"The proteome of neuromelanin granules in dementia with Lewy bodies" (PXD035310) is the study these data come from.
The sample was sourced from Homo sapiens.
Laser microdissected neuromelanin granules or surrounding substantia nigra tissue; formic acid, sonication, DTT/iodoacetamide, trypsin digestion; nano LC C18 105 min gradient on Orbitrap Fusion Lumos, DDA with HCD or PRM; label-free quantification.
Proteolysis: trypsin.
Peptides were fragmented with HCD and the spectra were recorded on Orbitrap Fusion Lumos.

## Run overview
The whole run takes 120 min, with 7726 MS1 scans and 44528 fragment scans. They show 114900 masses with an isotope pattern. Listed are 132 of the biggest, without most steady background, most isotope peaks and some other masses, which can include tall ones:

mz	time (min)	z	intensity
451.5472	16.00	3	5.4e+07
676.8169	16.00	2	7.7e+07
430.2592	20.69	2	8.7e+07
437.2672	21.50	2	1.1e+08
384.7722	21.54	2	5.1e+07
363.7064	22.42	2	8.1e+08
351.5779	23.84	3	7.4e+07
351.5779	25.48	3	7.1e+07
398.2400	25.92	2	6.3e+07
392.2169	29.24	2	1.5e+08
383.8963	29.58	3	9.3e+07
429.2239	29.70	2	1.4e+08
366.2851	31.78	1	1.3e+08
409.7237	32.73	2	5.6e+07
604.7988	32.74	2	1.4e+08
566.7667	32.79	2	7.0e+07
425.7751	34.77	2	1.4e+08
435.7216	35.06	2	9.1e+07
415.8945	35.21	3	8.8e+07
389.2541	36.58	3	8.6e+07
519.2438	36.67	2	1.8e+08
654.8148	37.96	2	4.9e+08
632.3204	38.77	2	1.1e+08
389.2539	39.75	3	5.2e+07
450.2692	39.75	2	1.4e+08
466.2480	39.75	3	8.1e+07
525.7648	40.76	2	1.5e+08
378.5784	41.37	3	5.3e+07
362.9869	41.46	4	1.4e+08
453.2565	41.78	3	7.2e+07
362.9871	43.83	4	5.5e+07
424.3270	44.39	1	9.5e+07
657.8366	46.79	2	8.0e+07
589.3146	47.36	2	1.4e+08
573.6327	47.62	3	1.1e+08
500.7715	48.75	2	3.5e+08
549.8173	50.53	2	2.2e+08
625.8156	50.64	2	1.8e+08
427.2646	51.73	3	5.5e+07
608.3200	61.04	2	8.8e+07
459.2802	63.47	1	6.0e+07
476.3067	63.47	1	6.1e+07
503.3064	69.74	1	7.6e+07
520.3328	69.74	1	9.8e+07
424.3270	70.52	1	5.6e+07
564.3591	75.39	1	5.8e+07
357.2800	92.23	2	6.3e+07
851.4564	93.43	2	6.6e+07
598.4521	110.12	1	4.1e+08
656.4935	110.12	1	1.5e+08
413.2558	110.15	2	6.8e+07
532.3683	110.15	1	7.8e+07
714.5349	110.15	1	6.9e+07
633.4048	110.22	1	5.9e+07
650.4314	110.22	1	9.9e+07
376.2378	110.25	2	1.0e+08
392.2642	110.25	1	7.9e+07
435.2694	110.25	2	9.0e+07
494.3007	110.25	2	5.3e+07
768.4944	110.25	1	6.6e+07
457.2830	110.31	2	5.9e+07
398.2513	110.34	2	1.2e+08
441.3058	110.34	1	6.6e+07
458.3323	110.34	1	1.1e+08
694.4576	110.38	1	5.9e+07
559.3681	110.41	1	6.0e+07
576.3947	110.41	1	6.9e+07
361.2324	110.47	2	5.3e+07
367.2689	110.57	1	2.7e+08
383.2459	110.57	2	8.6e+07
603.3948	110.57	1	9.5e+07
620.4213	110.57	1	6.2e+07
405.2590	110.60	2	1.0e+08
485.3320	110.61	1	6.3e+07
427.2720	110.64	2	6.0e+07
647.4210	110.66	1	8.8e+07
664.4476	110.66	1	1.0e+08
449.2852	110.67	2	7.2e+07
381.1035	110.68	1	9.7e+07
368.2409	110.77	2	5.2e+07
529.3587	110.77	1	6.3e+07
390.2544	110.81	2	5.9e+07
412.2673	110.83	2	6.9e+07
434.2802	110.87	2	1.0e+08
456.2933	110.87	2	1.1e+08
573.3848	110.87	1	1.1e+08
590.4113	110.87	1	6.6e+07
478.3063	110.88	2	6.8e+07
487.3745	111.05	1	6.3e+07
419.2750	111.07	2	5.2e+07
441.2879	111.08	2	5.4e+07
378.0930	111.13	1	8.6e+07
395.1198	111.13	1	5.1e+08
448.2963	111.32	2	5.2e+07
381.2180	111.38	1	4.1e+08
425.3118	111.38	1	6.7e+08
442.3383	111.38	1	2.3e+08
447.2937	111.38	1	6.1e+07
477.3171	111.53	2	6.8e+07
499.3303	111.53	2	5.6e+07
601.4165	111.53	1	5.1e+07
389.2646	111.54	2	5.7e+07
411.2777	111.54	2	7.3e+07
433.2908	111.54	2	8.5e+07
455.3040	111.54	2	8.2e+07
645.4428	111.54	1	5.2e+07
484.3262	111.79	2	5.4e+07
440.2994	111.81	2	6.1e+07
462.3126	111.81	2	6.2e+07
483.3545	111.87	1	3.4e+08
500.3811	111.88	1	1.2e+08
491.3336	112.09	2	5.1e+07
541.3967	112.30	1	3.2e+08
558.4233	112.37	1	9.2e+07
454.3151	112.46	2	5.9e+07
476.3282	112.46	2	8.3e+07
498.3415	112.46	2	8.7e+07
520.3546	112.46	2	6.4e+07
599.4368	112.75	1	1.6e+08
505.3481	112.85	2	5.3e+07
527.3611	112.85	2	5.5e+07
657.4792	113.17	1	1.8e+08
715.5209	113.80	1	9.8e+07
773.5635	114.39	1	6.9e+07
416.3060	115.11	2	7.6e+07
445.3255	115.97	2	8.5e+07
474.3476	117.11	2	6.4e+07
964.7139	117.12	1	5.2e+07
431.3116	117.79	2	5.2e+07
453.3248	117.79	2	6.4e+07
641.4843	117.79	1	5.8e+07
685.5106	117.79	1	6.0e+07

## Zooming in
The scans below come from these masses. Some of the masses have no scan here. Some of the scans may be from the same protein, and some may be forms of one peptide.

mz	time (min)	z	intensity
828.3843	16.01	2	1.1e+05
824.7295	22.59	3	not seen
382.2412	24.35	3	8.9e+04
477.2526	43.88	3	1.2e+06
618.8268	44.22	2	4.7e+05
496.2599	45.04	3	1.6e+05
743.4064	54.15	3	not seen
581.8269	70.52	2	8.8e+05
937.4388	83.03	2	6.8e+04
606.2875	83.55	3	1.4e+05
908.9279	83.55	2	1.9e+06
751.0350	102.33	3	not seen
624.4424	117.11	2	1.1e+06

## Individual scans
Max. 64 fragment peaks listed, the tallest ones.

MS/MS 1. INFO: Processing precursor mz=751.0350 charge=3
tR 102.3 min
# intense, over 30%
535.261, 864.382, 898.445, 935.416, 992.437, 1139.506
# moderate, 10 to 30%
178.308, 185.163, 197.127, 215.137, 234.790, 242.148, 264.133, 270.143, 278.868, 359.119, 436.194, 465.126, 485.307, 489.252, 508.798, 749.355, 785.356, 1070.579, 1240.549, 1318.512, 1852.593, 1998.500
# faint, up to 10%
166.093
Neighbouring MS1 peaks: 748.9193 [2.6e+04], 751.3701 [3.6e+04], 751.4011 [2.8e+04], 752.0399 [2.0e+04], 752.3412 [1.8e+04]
Possible sequences: {"ELANDELILTFGADDVVC[Carbamidomethyl]TR": 0.99}
From: Cellular retinoic acid-binding protein 1 (CRABP1, P29762)
What each peak is: 436.194 -> y3, 535.261 -> y4, 749.355 -> y6, 864.382 -> y7, 935.416 -> y8, 992.437 -> y9, 1139.506 -> y10, 1240.549 -> y11, 785.356 -> b7, 898.445 -> b8, 215.137 -> a2, 359.119 -> internal-NDE

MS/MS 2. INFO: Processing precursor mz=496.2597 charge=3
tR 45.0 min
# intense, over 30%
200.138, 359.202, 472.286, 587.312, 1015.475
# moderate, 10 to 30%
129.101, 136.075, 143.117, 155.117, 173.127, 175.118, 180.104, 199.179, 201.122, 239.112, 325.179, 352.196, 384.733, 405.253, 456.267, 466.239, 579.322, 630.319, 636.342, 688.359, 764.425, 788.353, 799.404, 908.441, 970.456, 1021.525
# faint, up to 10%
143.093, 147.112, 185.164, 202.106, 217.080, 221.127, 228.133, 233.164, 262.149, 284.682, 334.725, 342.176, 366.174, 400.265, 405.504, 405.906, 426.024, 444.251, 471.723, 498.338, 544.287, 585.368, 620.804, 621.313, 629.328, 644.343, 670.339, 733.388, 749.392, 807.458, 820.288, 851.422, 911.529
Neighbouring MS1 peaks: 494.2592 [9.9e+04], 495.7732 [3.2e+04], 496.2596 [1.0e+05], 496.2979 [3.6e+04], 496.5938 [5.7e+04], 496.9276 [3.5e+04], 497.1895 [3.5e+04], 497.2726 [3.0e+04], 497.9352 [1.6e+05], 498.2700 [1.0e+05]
Possible sequences: {"[Carbamidomethyl]-GITHIGYTDLPSR": 0.70}
From: NAD(P) transhydrogenase, mitochondrial (NNT, Q13423), if the peptide is right
What each peak is: 175.118 -> y1, 262.149 -> y2, 359.202 -> y3, 180.104 -> y3++, 472.286 -> y4, 587.312 -> y5, 688.359 -> y6, 851.422 -> y7, 908.441 -> y8, 1021.525 -> y9, 630.319 -> y11++, 228.133 -> b2, 466.239 -> b4, 579.322 -> b5, 636.342 -> b6, 799.404 -> b7, 1015.475 -> b9, 342.176 -> y3-NH3, 621.313 -> y11-H2O++, 200.138 -> a2, 217.080 -> internal-TD, 239.112 -> internal-TH, 352.196 -> internal-ITH, 136.075 -> imm. Y

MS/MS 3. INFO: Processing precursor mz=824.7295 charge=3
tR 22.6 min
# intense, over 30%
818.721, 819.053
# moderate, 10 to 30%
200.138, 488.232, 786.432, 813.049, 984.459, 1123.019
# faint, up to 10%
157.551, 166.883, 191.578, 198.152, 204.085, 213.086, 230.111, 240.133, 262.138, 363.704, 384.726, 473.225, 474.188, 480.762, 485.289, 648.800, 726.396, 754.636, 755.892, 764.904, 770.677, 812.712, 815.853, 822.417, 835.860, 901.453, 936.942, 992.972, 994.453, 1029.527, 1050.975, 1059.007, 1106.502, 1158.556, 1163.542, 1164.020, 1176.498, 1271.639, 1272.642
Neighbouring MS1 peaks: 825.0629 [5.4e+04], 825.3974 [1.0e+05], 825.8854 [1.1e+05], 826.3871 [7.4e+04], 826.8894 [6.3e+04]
Possible sequences: {"QVEKN[Deamidated]DDDQKIEQDGIKPEDK": 0.75, "QVEKNDDDQ[Deamidated]KIEQDGIKPEDK": 0.25}
From: Neuromodulin (GAP43, P17677)
What each peak is, assuming the first: 262.138 -> y2, 488.232 -> y4, 786.432 -> y7, 901.453 -> y8, 1158.556 -> y10, 1271.639 -> y11, 936.942 -> y16++, 994.453 -> y17++, 1123.019 -> y19++, 992.972 -> b17++, 1163.542 -> b20++, 755.892 -> y13-NH3++, 648.800 -> b11-H2O++, 984.459 -> b17-NH3++, 200.138 -> a2, 818.721 -> p-H2O+++, 819.053 -> p-NH3+++, 1272.642 -> y11 M+1

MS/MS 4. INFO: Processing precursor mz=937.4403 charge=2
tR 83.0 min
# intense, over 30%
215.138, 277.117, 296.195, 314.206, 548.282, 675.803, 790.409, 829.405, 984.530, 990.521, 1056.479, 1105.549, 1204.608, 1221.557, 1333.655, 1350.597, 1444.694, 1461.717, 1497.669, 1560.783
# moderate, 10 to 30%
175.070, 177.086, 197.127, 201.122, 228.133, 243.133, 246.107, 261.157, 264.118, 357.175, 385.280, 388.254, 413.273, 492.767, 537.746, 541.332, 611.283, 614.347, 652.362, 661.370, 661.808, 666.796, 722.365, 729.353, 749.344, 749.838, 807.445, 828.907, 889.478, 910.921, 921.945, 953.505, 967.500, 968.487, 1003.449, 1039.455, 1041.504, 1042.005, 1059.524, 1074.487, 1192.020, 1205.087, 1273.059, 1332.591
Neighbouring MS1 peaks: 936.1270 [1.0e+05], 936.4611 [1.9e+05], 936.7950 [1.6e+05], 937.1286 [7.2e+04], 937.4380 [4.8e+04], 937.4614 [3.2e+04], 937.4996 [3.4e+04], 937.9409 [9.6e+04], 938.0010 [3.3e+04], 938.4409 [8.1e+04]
Possible sequences: {"ELTEEK[Carbamidomethyl]ESAFEFLSSA": 0.20, "ELTEEKE[Carbamidomethyl]SAFEFLSSA": 0.20, "ELTEE[Carbamidomethyl]KESAFEFLSSA": 0.15, "ELTE[Carbamidomethyl]EKESAFEFLSSA": 0.15}
From: Malate dehydrogenase, cytoplasmic (MDH1, P40925), if the peptide is right
What each peak is, assuming the first: 177.086 -> y2, 264.118 -> y3, 243.133 -> b2, 1003.449 -> b8, 1074.487 -> b9, 537.746 -> b9++, 1221.557 -> b10, 611.283 -> b10++, 1350.597 -> b11, 675.803 -> b11++, 1497.669 -> b12, 749.344 -> b12++, 246.107 -> y3-H2O, 1056.479 -> b9-H2O, 1332.591 -> b11-H2O, 666.796 -> b11-H2O++, 215.138 -> a2

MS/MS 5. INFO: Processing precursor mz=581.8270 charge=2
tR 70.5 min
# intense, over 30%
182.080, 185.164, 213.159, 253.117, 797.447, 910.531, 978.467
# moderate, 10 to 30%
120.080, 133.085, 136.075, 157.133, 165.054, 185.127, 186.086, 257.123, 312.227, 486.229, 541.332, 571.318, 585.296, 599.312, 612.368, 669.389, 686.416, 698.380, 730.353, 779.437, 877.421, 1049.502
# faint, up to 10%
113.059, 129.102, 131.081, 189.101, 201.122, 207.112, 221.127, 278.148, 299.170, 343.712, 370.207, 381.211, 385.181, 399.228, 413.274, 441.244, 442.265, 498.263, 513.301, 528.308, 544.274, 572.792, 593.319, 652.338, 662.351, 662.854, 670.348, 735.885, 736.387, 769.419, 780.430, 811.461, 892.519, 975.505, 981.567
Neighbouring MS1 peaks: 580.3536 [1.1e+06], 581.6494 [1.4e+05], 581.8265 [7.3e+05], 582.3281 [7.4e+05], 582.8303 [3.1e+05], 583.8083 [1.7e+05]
Possible sequences: {"VLVTGAAGQIAY": 0.99}
From: Malate dehydrogenase, cytoplasmic (MDH1, P40925)
What each peak is: 182.080 -> y1, 253.117 -> y2, 213.159 -> b2, 312.227 -> b3, 413.274 -> b4, 541.332 -> b6, 612.368 -> b7, 669.389 -> b8, 797.447 -> b9, 910.531 -> b10, 981.567 -> b11, 779.437 -> b9-H2O, 892.519 -> b10-H2O, 185.164 -> a2, 157.133 -> internal-IA-CO, 185.127 -> internal-IA, 186.086 -> internal-GQ, 201.122 -> internal-VT, 257.123 -> internal-AGQ, 299.170 -> internal-GQI, 370.207 -> internal-AGQI, 136.075 -> imm. Y

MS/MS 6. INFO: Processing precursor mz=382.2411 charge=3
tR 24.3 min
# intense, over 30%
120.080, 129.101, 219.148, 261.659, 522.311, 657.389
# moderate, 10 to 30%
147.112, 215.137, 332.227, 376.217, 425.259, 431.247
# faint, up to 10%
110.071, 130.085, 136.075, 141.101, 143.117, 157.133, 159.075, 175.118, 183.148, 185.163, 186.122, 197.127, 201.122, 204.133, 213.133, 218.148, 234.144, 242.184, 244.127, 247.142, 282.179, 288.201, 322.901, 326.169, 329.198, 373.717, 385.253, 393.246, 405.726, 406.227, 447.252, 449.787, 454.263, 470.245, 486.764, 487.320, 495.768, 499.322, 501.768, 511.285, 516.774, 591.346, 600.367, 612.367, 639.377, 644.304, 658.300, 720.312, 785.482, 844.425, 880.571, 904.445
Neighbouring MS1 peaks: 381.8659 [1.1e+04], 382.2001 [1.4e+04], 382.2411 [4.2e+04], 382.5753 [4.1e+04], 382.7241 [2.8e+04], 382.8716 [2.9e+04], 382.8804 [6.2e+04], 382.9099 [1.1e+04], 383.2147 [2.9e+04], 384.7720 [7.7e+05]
Possible sequences: {"FVIKPIDK[Carbamidomethyl]K": 0.75}
From: Moesin (MSN, P26038) (or a close relative), if the peptide is right
What each peak is: 147.112 -> y1, 332.227 -> y2, 447.252 -> y3, 657.389 -> y5, 329.198 -> y5++, 785.482 -> y6, 393.246 -> y6++, 449.787 -> y7++, 499.322 -> y8++, 247.142 -> b2, 129.101 -> y1-H2O, 130.085 -> y1-NH3, 639.377 -> y5-H2O, 219.148 -> a2, 326.169 -> internal-PID, 454.263 -> internal-KPID, 511.285 -> internal-PIDK[Carbamidomethyl], 120.080 -> imm. F

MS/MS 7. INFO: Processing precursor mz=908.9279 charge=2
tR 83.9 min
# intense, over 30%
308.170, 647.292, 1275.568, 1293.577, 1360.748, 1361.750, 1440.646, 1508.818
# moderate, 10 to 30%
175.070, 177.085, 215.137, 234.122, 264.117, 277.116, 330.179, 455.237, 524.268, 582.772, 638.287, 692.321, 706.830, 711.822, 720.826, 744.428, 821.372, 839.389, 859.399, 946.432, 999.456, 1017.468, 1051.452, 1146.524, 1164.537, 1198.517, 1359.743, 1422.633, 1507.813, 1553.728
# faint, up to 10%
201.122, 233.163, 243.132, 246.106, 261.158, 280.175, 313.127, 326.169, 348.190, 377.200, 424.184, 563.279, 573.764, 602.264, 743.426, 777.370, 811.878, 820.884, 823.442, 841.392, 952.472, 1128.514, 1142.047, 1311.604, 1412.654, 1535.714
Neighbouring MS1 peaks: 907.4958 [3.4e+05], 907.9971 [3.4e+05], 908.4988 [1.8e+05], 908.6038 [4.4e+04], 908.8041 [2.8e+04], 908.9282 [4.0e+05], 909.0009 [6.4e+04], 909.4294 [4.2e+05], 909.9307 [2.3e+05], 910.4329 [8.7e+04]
Possible sequences: {"ELTEEKESAFEFLSSA": 0.99}
From: Malate dehydrogenase, cytoplasmic (MDH1, P40925)
What each peak is: 177.085 -> y2, 264.117 -> y3, 377.200 -> y4, 524.268 -> y5, 243.132 -> b2, 602.264 -> b5, 859.399 -> b7, 946.432 -> b8, 1017.468 -> b9, 1164.537 -> b10, 582.772 -> b10++, 1293.577 -> b11, 647.292 -> b11++, 1440.646 -> b12, 720.826 -> b12++, 1553.728 -> b13, 777.370 -> b13++, 820.884 -> b14++, 246.106 -> y3-H2O, 326.169 -> b3-H2O, 841.392 -> b7-H2O, 999.456 -> b9-H2O, 1146.524 -> b10-H2O, 573.764 -> b10-H2O++, 1275.568 -> b11-H2O, 638.287 -> b11-H2O++, 1422.633 -> b12-H2O, 711.822 -> b12-H2O++, 1535.714 -> b13-H2O, 811.878 -> b14-H2O++, 215.137 -> a2, 1412.654 -> a12, 175.070 -> internal-SS, 201.122 -> internal-LS, 233.163 -> internal-FL-CO, 261.158 -> internal-FL, 277.116 -> internal-FE, 330.179 -> internal-FLS-H2O, 348.190 -> internal-FLS, 424.184 -> internal-FEF

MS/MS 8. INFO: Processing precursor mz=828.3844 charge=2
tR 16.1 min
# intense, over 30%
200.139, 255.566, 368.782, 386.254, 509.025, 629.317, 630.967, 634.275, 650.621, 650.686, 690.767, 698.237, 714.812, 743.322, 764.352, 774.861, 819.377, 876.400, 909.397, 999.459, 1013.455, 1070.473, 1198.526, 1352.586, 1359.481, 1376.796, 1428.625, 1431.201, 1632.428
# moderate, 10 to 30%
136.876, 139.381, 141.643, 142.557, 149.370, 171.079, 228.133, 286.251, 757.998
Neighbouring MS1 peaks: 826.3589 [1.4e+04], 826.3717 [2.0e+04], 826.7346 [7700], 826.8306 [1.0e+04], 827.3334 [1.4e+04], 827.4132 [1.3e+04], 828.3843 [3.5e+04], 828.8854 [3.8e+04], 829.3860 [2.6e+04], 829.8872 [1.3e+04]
Possible sequences: {"[Carbamidomethyl]-AVTEQGHELSNEER": 0.55}
From: 14-3-3 protein beta/alpha (YWHAB, P31946), if the peptide is right
What each peak is: 634.275 -> y5, 876.400 -> y7, 1013.455 -> y8, 1070.473 -> y9, 1198.526 -> y10, 1428.625 -> y12, 714.812 -> y12++, 764.352 -> y13++, 228.133 -> b2, 909.397 -> b8, 1352.586 -> b12, 200.139 -> a2, 819.377 -> p-H2O++

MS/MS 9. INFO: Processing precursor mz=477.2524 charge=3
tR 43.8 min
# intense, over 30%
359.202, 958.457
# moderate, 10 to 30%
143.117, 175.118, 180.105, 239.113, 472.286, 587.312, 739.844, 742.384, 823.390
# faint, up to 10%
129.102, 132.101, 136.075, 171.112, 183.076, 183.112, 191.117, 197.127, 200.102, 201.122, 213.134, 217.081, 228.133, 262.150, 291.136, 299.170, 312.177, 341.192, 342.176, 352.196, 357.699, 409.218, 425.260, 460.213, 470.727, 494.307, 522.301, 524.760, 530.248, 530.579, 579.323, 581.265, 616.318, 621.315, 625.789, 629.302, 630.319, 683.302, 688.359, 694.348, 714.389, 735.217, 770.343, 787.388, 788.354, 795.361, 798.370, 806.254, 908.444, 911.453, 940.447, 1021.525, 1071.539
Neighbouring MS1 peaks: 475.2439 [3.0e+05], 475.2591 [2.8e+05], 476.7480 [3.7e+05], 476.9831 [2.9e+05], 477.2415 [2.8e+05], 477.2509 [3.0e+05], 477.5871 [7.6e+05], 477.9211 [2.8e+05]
Possible sequences: {"GITHIGYTDLPSR": 0.99}
From: NAD(P) transhydrogenase, mitochondrial (NNT, Q13423)
What each peak is: 175.118 -> y1, 262.150 -> y2, 359.202 -> y3, 180.105 -> y3++, 472.286 -> y4, 587.312 -> y5, 688.359 -> y6, 908.444 -> y8, 1021.525 -> y9, 630.319 -> y11++, 171.112 -> b2, 409.218 -> b4, 522.301 -> b5, 579.323 -> b6, 742.384 -> b7, 958.457 -> b9, 1071.539 -> b10, 341.192 -> y3-H2O, 342.176 -> y3-NH3, 228.133 -> y4-NH3++, 621.315 -> y11-H2O++, 940.447 -> b9-H2O, 470.727 -> b9-H2O++, 143.117 -> a2, 494.307 -> a5, 714.389 -> a7, 217.081 -> internal-TD, 239.113 -> internal-TH, 352.196 -> internal-ITH, 136.075 -> imm. Y
Likely also present: AQVQLDSDHLEEDIHR [z=4] - 200.102 -> b2, 299.170 -> b3, 312.177 -> y2, 425.260 -> y3, 798.370 -> y6, 911.453 -> y7

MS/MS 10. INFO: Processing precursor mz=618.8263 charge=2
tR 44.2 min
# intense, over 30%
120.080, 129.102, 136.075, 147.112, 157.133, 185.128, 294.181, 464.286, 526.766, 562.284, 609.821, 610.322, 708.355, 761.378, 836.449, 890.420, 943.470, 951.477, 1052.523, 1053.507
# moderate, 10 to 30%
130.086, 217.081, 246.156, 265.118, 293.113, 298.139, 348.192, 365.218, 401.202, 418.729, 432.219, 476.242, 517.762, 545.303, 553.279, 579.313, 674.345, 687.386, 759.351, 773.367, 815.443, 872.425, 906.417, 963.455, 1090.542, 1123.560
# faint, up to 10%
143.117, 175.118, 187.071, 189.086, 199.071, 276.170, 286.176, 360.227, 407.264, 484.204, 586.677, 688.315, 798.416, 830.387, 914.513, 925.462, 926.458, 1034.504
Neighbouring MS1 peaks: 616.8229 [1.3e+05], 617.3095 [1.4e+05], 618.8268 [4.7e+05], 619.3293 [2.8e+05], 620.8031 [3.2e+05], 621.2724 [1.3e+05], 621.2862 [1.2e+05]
Possible sequences: {"IATDKEDVAFK": 0.99}
From: Malate dehydrogenase, cytoplasmic (MDH1, P40925)
What each peak is: 147.112 -> y1, 294.181 -> y2, 365.218 -> y3, 464.286 -> y4, 579.313 -> y5, 708.355 -> y6, 836.449 -> y7, 418.729 -> y7++, 951.477 -> y8, 476.242 -> y8++, 1052.523 -> y9, 526.766 -> y9++, 1123.560 -> y10, 562.284 -> y10++, 185.128 -> b2, 286.176 -> b3, 401.202 -> b4, 773.367 -> b7, 943.470 -> b9, 1090.542 -> b10, 129.102 -> y1-H2O, 130.086 -> y1-NH3, 276.170 -> y2-H2O, 348.192 -> y3-NH3, 517.762 -> y9-H2O++, 553.279 -> y10-H2O++, 925.462 -> b9-H2O, 157.133 -> a2, 609.821 -> p-H2O++, 189.086 -> internal-TD-CO, 199.071 -> internal-TD-H2O, 217.081 -> internal-TD, 120.080 -> imm. F, 610.322 -> p-H2O++ M+1

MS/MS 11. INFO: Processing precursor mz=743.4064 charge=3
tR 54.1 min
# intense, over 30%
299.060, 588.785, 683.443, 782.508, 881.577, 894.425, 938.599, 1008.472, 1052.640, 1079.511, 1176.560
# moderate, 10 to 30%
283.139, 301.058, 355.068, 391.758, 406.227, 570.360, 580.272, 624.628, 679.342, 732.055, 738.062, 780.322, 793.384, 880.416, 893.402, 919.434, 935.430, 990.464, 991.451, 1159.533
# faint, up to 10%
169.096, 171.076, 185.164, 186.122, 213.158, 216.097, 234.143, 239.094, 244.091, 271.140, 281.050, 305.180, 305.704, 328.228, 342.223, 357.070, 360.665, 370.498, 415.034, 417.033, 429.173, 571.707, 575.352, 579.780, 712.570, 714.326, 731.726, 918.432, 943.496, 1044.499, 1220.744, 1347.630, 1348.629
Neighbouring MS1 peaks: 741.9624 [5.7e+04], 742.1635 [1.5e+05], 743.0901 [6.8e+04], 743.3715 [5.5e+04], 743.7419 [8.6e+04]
Possible sequences: {"KSVK[Formyl]VIVVGNPANTNC[Carbamidomethyl]LTASK": 0.50, "K[Formyl]SVKVIVVGNPANTNC[Carbamidomethyl]LTASK": 0.40}
From: Malate dehydrogenase, cytoplasmic (MDH1, P40925)
What each peak is, assuming the first: 234.143 -> y2, 305.180 -> y3, 406.227 -> y4, 679.342 -> y6, 793.384 -> y7, 894.425 -> y8, 1008.472 -> y9, 1079.511 -> y10, 1176.560 -> y11, 588.785 -> y11++, 1347.630 -> y13, 570.360 -> b5, 683.443 -> b6, 342.223 -> b6++, 782.508 -> b7, 391.758 -> b7++, 881.577 -> b8, 938.599 -> b9, 1052.640 -> b10, 575.352 -> b11++, 990.464 -> y9-H2O, 991.451 -> y9-NH3, 1159.533 -> y11-NH3, 579.780 -> y11-H2O++, 580.272 -> y11-NH3++, 169.096 -> internal-PA, 185.164 -> internal-VI-CO, 213.158 -> internal-VI, 216.097 -> internal-NT, 271.140 -> internal-VGN, 283.139 -> internal-NPA, 1348.629 -> y13 M+1

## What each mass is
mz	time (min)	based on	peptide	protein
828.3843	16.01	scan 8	[Carbamidomethyl]-AVTEQGHELSNEER (uncertain)	YWHAB, if the peptide is right
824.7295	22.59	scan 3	QVEKN[Deamidated]DDDQKIEQDGIKPEDK (site uncertain)	GAP43
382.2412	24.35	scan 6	FVIKPIDK[Carbamidomethyl]K (uncertain)	MSN (or a close relative), if the peptide is right
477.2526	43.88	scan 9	GITHIGYTDLPSR	NNT
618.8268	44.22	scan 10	IATDKEDVAFK	MDH1
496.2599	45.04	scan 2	[Carbamidomethyl]-GITHIGYTDLPSR (uncertain)	NNT, if the peptide is right
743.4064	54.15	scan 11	KSVK[Formyl]VIVVGNPANTNC[Carbamidomethyl]LTASK (site uncertain)	MDH1
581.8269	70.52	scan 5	VLVTGAAGQIAY	MDH1
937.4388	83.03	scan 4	ELTEEK[Carbamidomethyl]ESAFEFLSSA (only a guess)	MDH1, if the peptide is right
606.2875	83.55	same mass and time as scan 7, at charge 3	ELTEEKESAFEFLSSA	MDH1
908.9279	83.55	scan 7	ELTEEKESAFEFLSSA	MDH1
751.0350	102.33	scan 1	ELANDELILTFGADDVVC[Carbamidomethyl]TR	CRABP1
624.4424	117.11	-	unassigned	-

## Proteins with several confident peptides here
- Scans 5, 7, 10 and 11: 4 peptides of Malate dehydrogenase, cytoplasmic (MDH1, P40925). These scans cover residues 7-18, 69-79, 122-142 and 319-334 of its 334 residues. Scan 4 may belong here too.